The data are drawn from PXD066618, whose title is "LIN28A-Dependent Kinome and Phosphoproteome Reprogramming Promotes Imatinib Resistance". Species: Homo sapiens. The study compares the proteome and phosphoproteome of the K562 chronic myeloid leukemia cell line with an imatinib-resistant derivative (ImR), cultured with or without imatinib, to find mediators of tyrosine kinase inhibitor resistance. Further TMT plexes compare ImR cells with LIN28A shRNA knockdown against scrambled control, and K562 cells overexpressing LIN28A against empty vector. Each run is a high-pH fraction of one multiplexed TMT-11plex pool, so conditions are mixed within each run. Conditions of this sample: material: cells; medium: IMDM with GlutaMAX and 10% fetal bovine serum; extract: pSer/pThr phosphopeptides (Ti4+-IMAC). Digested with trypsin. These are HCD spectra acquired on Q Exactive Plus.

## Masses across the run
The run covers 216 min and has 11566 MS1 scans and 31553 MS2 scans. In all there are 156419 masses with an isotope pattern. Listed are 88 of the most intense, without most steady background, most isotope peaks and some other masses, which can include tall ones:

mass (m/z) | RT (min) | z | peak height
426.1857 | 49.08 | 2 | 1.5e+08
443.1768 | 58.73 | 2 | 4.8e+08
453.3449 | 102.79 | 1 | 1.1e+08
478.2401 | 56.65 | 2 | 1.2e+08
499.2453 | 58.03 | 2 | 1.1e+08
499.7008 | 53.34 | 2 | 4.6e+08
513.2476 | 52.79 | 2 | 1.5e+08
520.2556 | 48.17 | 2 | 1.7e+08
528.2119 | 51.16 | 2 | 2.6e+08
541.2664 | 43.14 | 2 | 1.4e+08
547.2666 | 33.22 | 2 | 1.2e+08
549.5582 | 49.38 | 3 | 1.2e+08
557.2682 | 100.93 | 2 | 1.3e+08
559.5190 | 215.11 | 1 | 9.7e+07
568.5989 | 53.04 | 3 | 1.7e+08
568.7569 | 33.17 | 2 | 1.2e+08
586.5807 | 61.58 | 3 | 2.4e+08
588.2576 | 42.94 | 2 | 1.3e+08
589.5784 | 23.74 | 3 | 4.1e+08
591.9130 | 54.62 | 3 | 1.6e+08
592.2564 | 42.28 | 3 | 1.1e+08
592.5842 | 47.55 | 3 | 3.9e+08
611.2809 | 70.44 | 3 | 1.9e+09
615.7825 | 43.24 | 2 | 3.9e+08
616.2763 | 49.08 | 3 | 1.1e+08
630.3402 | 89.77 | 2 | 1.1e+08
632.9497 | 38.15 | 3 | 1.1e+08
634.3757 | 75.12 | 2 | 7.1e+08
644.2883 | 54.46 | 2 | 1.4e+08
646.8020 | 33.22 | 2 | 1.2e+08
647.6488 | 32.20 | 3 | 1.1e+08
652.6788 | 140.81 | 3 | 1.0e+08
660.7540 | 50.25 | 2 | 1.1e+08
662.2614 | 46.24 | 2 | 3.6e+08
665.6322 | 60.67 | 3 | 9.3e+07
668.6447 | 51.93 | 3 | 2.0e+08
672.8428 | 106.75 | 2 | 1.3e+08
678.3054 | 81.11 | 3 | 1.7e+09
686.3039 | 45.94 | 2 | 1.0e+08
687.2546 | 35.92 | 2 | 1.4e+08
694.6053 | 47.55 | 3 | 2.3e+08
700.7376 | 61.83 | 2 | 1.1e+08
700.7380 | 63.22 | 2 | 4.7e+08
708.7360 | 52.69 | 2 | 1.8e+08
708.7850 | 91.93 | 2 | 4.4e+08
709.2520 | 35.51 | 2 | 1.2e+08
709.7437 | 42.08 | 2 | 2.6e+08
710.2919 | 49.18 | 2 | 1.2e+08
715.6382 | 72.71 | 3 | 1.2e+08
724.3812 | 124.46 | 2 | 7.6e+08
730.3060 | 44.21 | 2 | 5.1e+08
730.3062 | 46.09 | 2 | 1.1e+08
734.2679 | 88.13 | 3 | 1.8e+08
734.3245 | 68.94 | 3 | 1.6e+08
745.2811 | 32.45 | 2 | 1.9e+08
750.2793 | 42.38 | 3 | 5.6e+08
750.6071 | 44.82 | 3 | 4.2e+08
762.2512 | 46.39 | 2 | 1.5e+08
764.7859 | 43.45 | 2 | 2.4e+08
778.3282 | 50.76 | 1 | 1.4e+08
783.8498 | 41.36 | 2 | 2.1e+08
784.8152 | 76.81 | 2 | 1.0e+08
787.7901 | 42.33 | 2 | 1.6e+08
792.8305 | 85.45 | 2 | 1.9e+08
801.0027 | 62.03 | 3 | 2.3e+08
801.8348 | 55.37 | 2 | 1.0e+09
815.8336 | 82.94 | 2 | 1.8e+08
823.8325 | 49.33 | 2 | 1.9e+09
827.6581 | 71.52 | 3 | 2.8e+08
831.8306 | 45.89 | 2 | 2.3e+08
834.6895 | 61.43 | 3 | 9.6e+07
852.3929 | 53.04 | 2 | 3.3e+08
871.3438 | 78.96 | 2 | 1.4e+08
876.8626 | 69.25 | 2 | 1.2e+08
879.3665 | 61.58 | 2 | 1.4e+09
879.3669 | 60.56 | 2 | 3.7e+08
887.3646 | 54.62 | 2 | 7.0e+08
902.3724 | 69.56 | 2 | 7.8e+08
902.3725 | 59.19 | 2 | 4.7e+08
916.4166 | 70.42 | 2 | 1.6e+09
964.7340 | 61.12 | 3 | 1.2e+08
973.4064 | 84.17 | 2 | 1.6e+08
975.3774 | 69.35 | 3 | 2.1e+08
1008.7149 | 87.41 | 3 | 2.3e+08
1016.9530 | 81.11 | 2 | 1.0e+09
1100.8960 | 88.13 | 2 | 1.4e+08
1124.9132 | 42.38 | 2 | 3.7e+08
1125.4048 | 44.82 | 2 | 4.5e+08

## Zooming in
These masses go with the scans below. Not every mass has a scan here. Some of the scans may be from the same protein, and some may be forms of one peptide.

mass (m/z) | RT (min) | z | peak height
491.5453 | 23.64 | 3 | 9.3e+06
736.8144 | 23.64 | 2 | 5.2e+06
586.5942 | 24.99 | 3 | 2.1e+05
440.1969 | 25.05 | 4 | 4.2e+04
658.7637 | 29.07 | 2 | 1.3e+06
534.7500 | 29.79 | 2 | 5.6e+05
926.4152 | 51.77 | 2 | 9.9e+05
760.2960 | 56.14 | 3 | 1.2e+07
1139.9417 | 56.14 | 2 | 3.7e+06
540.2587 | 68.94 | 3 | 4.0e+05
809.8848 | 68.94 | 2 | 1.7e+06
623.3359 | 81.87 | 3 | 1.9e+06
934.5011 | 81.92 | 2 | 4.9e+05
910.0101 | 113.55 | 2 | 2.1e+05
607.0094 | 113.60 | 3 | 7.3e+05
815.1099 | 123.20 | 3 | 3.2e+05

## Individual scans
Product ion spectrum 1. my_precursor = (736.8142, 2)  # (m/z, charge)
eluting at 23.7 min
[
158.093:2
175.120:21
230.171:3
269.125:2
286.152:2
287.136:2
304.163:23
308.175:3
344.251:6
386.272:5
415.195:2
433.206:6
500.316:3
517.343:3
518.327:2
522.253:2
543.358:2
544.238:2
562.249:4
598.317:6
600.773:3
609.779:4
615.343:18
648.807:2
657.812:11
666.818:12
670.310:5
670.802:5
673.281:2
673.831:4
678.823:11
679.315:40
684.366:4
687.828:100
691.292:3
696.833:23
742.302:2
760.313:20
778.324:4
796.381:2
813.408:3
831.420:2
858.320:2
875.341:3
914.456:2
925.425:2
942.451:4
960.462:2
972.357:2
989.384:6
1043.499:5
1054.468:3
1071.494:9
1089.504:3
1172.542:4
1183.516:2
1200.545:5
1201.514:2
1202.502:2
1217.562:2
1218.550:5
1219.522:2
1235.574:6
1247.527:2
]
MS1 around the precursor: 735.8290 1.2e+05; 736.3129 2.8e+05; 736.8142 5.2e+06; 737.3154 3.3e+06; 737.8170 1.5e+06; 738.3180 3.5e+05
Candidates:
1. (tmt)-RNDS(ph)EEEER: 99%
Ion assignments: 687.828 parent-98^2+, 304.163 y2, 175.120 y1, 760.313 y6-98, 615.343 b3, 1071.494 b7-98, 989.384 y8-98, 598.317 b3-17, 433.206 y3, 386.272 b1, 1200.545 b8-98, 942.451 b6-98, 562.249 y4, 684.366 b4-98, 230.171 tag ion, 691.292 y5, 500.316 b2, 813.408 b5-98, 600.773 b8-98^2+, 875.341 y7-98, 544.238 y4-18, 158.093 y1-17, 286.152 y2-18, 287.136 y2-17, 415.195 y3-18, 673.281 y5-18

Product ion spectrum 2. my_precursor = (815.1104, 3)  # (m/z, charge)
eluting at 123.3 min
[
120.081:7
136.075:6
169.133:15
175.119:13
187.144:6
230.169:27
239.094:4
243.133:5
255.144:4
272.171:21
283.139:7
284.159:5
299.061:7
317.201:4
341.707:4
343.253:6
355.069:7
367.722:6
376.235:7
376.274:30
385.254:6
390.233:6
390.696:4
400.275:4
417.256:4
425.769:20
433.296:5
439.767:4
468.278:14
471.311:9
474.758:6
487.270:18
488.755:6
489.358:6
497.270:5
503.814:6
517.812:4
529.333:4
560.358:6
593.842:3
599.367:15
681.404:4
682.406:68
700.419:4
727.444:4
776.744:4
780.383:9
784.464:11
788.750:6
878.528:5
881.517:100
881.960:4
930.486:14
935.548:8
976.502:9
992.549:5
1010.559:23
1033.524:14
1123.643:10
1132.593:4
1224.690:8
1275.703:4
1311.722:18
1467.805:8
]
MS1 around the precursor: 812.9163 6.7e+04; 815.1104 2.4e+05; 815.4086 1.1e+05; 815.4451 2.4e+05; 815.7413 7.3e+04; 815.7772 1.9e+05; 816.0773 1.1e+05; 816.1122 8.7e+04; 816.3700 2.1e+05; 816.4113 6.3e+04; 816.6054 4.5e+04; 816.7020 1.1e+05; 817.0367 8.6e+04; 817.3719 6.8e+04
Candidates:
1. (tmt)-LGAQT(ph)PVGVSTLEPGQTLLPR: 99%
Ion assignments: 881.517 y8, 682.406 b5-98, 230.169 tag ion, 1010.559 y9, 272.171 y2, 1311.722 y12, 599.367 b4, 1033.524 b8, 175.119 y1, 784.464 y7, 1123.643 y10, 976.502 b7, 780.383 b5, 471.311 b3, 935.548 b8-98, 1224.690 y11, 1467.805 y14, 283.139 PGQ internal, 343.253 b1, 385.254 y3, 992.549 y9-18, 497.270 y9-17^2+, 878.528 b7-98, 243.133 LE internal, 1132.593 b9, 255.144 y2-17, 400.275 b2, 727.444 y6

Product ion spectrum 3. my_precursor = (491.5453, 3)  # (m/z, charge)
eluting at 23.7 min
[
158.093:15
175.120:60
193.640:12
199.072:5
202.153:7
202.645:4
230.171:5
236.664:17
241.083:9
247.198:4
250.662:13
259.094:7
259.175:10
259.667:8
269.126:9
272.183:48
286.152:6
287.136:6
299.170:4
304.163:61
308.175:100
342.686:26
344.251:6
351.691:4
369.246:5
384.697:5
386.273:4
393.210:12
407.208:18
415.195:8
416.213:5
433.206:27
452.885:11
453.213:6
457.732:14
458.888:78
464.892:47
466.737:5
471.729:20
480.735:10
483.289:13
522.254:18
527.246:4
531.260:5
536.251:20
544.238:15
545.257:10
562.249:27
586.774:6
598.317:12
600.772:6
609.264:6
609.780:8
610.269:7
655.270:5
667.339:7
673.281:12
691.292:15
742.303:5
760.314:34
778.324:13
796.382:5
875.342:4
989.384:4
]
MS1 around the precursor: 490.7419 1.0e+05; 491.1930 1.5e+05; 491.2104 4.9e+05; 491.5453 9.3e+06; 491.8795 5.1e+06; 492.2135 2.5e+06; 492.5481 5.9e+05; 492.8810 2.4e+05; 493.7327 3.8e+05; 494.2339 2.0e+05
The same neutral mass as scan 1, at another charge and at about the same time. Recurring here: scan 1's b1, y1, y2, y3, y4 and y5.
Candidates:
1. (tmt)-RNDS(ph)EEEER: 99%
Ion assignments: 308.175 b3^2+, 458.888 parent-98^3+, 304.163 y2, 175.120 y1, 760.314 y6-98, 562.249 y4, 433.206 y3, 342.686 b4-98^2+, 536.251 b7-98^2+, 471.729 b6-98^2+, 407.208 b5-98^2+, 158.093 y1-17, 544.238 y4-18, 691.292 y5, 483.289 b2-17, 250.662 b2^2+, 193.640 b1^2+, 673.281 y5-18, 598.317 b3-17, 241.083 EE-18 internal, 415.195 y3-18, 259.094 EE internal, 287.136 y2-17, 600.772 b8-98^2+, 286.152 y2-18, 230.171 tag ion, 299.170 b3-18^2+, 875.342 y7-98, 386.273 b1, 989.384 y8-98

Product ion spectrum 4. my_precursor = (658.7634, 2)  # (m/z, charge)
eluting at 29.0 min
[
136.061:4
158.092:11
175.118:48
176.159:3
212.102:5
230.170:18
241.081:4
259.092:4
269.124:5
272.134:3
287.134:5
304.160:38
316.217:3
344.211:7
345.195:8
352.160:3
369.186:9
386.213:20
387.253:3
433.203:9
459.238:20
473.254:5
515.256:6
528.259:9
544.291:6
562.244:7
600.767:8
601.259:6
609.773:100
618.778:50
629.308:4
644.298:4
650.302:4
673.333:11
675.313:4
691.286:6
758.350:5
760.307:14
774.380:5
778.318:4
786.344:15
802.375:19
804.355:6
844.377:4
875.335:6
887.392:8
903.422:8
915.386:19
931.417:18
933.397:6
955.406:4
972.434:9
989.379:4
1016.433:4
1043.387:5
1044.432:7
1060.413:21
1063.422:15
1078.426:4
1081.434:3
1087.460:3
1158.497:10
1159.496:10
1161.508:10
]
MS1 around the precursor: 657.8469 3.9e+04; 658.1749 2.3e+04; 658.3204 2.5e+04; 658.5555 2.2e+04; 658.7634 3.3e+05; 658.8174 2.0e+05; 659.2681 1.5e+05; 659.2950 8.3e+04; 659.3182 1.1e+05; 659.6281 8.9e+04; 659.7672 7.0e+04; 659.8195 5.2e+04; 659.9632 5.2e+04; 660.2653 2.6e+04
Against scan 1, this peptide measures about 156.10 Da lighter. Recurring here: scan 1's y1, y2, y3, y4 and y5. Shifted by that mass: scan 1's b2 to 344.211 (b1 here), b3 to 459.238 (b2 here).
Candidates:
1. (tmt)-NDS(ph)EEEER: 99%
Ion assignments: 609.773 parent-98^2+, 175.118 y1, 304.160 y2, 459.238 b2, 915.386 b6-98, 230.170 tag ion, 786.344 b5-98, 760.307 y6-98, 158.092 y1-17, 528.259 b3-98, 433.203 y3, 344.211 b1, 1044.432 b7-98, 562.244 y4, 691.286 y5, 875.335 y7-98, 287.134 y2-17, 241.081 EE-18 internal, 259.092 EE internal, 316.217 a1

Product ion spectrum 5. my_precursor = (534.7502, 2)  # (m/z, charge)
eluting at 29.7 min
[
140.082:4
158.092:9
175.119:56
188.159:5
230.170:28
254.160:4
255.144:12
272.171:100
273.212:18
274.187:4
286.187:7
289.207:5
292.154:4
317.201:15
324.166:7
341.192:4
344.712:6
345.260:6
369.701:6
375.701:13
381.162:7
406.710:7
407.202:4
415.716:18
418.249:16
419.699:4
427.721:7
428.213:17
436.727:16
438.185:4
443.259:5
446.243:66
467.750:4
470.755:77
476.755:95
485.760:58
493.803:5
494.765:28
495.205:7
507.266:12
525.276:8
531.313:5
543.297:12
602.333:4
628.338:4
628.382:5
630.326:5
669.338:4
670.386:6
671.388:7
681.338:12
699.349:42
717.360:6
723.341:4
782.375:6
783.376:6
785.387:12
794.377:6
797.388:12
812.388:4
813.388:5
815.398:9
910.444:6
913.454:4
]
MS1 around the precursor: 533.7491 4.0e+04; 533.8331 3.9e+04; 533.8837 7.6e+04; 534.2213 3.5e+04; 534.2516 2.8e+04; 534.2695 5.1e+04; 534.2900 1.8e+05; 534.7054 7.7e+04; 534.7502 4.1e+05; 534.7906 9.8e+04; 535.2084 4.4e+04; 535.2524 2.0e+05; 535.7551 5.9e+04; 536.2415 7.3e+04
Candidates:
1. (tmt)-SEPSS(ph)PR: 99%
Ion assignments: 272.171 y2, 446.243 b2, 485.760 parent-98^2+, 175.119 y1, 699.349 b5-98, 230.170 tag ion, 418.249 a2, 317.201 b1, 255.144 y2-17, 543.297 b3, 158.092 y1-17, 525.276 y5-98, 630.326 b4, 289.207 a1, 254.160 y2-18, 602.333 a4, 341.192 y3-98

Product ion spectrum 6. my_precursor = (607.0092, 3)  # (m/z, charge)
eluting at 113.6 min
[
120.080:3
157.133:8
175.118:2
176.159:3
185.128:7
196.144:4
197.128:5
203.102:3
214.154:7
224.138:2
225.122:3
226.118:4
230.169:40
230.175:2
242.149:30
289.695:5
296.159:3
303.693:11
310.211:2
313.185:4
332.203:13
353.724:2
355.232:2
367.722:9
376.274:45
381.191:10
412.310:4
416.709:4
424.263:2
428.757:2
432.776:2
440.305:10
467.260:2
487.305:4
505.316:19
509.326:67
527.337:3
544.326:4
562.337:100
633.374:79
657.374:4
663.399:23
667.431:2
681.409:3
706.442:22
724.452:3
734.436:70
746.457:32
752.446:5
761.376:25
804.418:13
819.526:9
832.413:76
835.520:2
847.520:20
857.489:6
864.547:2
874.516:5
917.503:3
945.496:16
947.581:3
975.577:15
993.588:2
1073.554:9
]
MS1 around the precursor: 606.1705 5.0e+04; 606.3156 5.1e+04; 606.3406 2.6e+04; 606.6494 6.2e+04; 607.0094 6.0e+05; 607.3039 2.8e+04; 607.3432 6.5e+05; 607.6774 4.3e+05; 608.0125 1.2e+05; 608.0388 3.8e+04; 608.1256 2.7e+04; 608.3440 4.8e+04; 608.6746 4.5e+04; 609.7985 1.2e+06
Candidates:
1. (tmt)-PLS(ph)PGALQLAGEK(tmt): 99%
Ion assignments: 562.337 y3, 633.374 y4, 832.413 b6, 734.436 b6-98, 509.326 b3-98, 376.274 y1, 230.169 tag ion, 746.457 y5, 242.149 LQ internal, 761.376 b5, 663.399 b5-98, 847.520 b7-98, 505.316 y2, 945.496 b7, 975.577 b8-98, 804.418 a6, 440.305 b2, 1073.554 b8, 157.133 AL-28 internal, 214.154 LQ-28 internal, 185.128 AL internal, 857.489 y6-17, 874.516 y6, 412.310 a2, 487.305 y2-18, 226.118 PGA internal, 313.185 ALQ internal, 544.326 y3-18, 917.503 a7, 467.260 PGALQ internal, 355.232 LQL internal, 428.757 y6-18^2+

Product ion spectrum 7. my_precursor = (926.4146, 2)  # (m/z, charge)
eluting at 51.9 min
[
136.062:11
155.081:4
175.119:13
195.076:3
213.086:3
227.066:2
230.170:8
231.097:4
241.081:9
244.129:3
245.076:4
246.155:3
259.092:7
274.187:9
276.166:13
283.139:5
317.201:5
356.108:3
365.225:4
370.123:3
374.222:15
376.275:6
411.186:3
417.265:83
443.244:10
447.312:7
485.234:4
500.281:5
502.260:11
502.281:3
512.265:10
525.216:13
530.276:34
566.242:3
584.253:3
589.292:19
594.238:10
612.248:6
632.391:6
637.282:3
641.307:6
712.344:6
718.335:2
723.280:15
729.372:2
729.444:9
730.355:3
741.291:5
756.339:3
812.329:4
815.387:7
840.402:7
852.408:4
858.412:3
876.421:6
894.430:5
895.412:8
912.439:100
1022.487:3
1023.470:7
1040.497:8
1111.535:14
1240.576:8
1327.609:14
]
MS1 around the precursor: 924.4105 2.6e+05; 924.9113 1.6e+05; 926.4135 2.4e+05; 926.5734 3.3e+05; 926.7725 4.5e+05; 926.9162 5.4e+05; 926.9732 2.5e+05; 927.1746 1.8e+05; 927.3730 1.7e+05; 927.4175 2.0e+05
Candidates:
1. (tmt)-SGC(triox)SEAQPPESPETR: 90%
Ion assignments: 912.439 y8, 589.292 y5, 374.222 b2, 723.280 b5-18, 1327.609 y12, 1111.535 y10, 175.119 y1, 525.216 b3, 276.166 y2, 502.260 y4, 594.238 b4-18, 1040.497 y9, 230.170 tag ion, 895.412 y8-17, 1240.576 y11, 815.387 y7, 1023.470 y9-17, 612.248 b4, 741.291 b5, 894.430 y8-18, 317.201 b1, 812.329 b6, 231.097 ET internal, 485.234 y4-17, 1022.487 y9-18, 213.086 ET-18 internal, 411.186 PPES internal, 584.253 a4, 637.282 PPESPE internal, 718.335 y6

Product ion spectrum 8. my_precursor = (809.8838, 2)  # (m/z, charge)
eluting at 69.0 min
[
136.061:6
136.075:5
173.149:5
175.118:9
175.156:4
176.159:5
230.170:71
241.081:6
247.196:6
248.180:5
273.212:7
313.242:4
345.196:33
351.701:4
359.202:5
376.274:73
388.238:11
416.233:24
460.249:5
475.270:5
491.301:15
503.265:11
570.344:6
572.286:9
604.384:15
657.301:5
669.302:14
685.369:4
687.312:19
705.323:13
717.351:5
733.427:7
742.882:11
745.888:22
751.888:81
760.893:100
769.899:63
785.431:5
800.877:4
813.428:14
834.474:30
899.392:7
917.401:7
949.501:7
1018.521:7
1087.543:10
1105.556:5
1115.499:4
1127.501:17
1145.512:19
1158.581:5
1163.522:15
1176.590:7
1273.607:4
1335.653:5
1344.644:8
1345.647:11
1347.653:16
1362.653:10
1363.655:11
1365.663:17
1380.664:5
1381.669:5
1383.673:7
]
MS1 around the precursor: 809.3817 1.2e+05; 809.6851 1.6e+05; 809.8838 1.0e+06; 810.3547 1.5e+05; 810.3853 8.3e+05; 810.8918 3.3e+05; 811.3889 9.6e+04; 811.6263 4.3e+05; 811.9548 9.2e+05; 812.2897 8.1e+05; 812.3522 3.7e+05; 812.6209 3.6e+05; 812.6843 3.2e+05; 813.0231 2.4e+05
Candidates:
1. (tmt)-DASS(ph)DTELDK(tmt): 98%
Ion assignments: 760.893 parent-98^2+, 376.274 y1, 230.170 tag ion, 345.196 b1, 834.474 y5, 416.233 b2, 1145.512 b9-98, 687.312 b5-98, 604.384 y3, 491.301 y2, 388.238 a2, 503.265 b3, 572.286 b4-98, 949.501 y6, 1176.590 y9-98, 1018.521 y7-98, 733.427 y4, 917.401 b7-98, 1105.556 y8-98, 475.270 a3, 800.877 parent-18^2+

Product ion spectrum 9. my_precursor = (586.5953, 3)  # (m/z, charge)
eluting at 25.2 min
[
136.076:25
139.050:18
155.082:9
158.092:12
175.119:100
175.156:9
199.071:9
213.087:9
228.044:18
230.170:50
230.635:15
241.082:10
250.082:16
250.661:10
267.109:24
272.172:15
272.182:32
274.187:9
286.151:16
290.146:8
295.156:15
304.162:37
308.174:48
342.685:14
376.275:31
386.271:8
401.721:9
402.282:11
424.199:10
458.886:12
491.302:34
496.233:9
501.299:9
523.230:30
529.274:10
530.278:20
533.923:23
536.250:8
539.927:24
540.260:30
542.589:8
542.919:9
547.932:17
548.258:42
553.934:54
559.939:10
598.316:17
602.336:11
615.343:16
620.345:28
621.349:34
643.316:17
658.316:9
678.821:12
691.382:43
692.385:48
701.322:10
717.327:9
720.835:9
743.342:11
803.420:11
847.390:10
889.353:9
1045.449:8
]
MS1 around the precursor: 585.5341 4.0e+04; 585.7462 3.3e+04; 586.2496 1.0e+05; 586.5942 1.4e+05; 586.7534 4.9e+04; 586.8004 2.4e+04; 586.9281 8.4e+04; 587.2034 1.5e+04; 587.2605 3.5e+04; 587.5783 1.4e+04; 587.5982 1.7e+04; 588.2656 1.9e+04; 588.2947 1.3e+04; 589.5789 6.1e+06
Compared with scan 3, the neutral mass is about 285.15 Da heavier. The peaks in common include that scan's b1, b2^2+, b3^2+, y1 and y2. Moved by the same mass: scan 3's y4 to 847.390 (y6 here).
Candidates:
1. (tmt)-RNDS(ph)EEEERER: 99%
Ion assignments: 175.119 y1, 553.934 parent-98^3+, 230.170 tag ion, 308.174 b3^2+, 304.162 y2, 523.230 y8-98^2+, 598.316 b3-17, 615.343 b3, 286.151 y2-18, 295.156 y4^2+, 230.635 y3^2+, 342.685 b4-98^2+, 678.821 b9-98^2+, 158.092 y1-17, 743.342 b10-98^2+, 701.322 y5-17, 424.199 y6^2+, 847.390 y6, 250.661 b2^2+, 1045.449 y8-98, 386.271 b1, 536.250 b7-98^2+

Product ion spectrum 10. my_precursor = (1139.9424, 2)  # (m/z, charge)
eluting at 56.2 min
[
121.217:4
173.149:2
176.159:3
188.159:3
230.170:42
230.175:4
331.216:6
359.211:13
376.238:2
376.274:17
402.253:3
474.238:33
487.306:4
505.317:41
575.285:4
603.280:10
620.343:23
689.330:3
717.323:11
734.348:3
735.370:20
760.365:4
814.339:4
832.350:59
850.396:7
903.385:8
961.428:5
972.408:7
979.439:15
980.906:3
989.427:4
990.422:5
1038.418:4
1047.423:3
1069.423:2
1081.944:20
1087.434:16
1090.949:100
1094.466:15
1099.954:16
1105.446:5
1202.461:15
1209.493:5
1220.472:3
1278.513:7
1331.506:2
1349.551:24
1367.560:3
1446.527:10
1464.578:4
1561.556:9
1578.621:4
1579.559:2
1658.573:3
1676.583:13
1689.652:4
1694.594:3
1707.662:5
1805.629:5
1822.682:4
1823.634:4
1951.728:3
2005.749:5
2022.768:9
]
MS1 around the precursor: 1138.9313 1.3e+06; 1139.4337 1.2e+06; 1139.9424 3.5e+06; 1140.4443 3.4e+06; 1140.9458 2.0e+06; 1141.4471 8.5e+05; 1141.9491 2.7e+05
Candidates:
1. (tmt)-EDENDAS(ph)DDEDDDEK(tmt): 99%
Ion assignments: 1090.949 parent-98^2+, 832.350 b5, 230.170 tag ion, 505.317 y2, 474.238 b2, 1349.551 y10-98, 620.343 y3, 735.370 y4, 376.274 y1, 1087.434 b8-98, 979.439 y6, 1094.466 y7, 1202.461 b9-98, 359.211 b1, 1676.583 y12, 717.323 b4, 603.280 b3, 1446.527 b11-98, 1561.556 b12-98, 903.385 b6, 850.396 y5, 1278.513 y9-98, 972.408 b7-98, 331.216 a1, 1707.662 y13-98, 961.428 y6-18, 1209.493 y8, 1805.629 y13, 487.306 y2-18, 1822.682 y14-98, 1464.578 y11-98, 814.339 b5-18, 575.285 a3, 1578.621 y12-98, 689.330 a4, 1658.573 y12-18, 1331.506 b10-98

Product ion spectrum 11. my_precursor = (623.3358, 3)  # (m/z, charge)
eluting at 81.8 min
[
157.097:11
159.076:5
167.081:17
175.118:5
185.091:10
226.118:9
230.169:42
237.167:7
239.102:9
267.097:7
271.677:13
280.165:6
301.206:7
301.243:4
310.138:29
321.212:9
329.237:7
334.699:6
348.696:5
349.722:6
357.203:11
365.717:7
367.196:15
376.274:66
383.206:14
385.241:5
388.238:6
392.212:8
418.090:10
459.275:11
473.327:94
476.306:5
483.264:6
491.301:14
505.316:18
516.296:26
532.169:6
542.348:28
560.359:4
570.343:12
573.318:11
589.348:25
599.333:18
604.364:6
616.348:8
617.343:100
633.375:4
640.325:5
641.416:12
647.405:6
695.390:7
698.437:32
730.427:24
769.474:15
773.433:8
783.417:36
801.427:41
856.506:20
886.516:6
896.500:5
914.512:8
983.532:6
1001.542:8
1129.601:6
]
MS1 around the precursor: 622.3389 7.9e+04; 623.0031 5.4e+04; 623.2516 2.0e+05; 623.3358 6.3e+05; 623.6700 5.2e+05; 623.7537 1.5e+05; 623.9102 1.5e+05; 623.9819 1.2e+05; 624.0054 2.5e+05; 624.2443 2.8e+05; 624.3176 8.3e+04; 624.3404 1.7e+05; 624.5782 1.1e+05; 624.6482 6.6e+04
Candidates:
1. (tmt)-ASAGTPSLSAGVS(ph)PK(tmt): 99%
Ion assignments: 617.343 b5, 473.327 y2, 376.274 y1, 230.169 tag ion, 801.427 b7, 783.417 b7-18, 698.437 y5-98, 542.348 y3-98, 516.296 b4, 589.348 a5, 856.506 y7-98, 599.333 b5-18, 167.081 PS-18 internal, 769.474 y6-98, 271.677 y3-98^2+, 641.416 y4-98, 459.275 b3, 157.097 GV internal, 185.091 PS internal, 321.212 y4-98^2+, 1001.542 b9, 914.512 b8, 773.433 a7, 237.167 y2^2+, 301.206 b1, 388.238 b2, 983.532 b9-18, 886.516 a8, 349.722 y5-98^2+, 1129.601 b11, 385.241 y6-98^2+, 640.325 y3, 896.500 b8-18, 159.076 SA internal

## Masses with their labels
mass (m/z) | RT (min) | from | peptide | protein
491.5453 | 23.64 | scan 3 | (tmt)-RNDS(ph)EEEER | PAXBP1
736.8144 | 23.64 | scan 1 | (tmt)-RNDS(ph)EEEER | PAXBP1
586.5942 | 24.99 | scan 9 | (tmt)-RNDS(ph)EEEERER | PAXBP1
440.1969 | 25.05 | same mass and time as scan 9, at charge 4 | (tmt)-RNDS(ph)EEEERER | PAXBP1
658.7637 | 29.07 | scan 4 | (tmt)-NDS(ph)EEEER | PAXBP1
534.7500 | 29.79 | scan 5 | (tmt)-SEPSS(ph)PR | ZFPM2
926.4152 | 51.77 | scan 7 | (tmt)-SGC(triox)SEAQPPESPETR | TACC3
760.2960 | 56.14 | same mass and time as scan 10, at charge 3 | (tmt)-EDENDAS(ph)DDEDDDEK(tmt) | PAXBP1
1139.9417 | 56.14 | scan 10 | (tmt)-EDENDAS(ph)DDEDDDEK(tmt) | PAXBP1
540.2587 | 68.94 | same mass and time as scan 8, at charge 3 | (tmt)-DASS(ph)DTELDK(tmt) | ZFPM2
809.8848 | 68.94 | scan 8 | (tmt)-DASS(ph)DTELDK(tmt) | ZFPM2
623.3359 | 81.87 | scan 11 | (tmt)-ASAGTPSLSAGVS(ph)PK(tmt) | DOT1L
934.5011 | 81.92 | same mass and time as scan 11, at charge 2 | (tmt)-ASAGTPSLSAGVS(ph)PK(tmt) | DOT1L
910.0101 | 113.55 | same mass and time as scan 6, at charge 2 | (tmt)-PLS(ph)PGALQLAGEK(tmt) | DOT1L
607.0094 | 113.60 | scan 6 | (tmt)-PLS(ph)PGALQLAGEK(tmt) | DOT1L
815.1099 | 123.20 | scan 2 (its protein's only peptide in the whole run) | (tmt)-LGAQT(ph)PVGVSTLEPGQTLLPR | FARP2 (rests on one peptide)

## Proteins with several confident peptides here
- Scans 1, 3, 4, 9 and 10: 4 peptides of PAX3- and PAX7-binding protein 1 (PAXBP1, Q9Y5B6). These scans cover residues 13-23 and 256-270 of its 917 residues.
- Scans 5 and 8: 2 peptides of Zinc finger protein ZFPM2 (ZFPM2, Q8WW38). These scans cover residues 431-440 and 472-478 of its 1151 residues.
- Scans 6 and 11: 2 peptides of Histone-lysine N-methyltransferase, H3 lysine-79 specific (DOT1L, Q8TEK3). These scans cover residues 832-844 and 1092-1106 of its 1537 residues.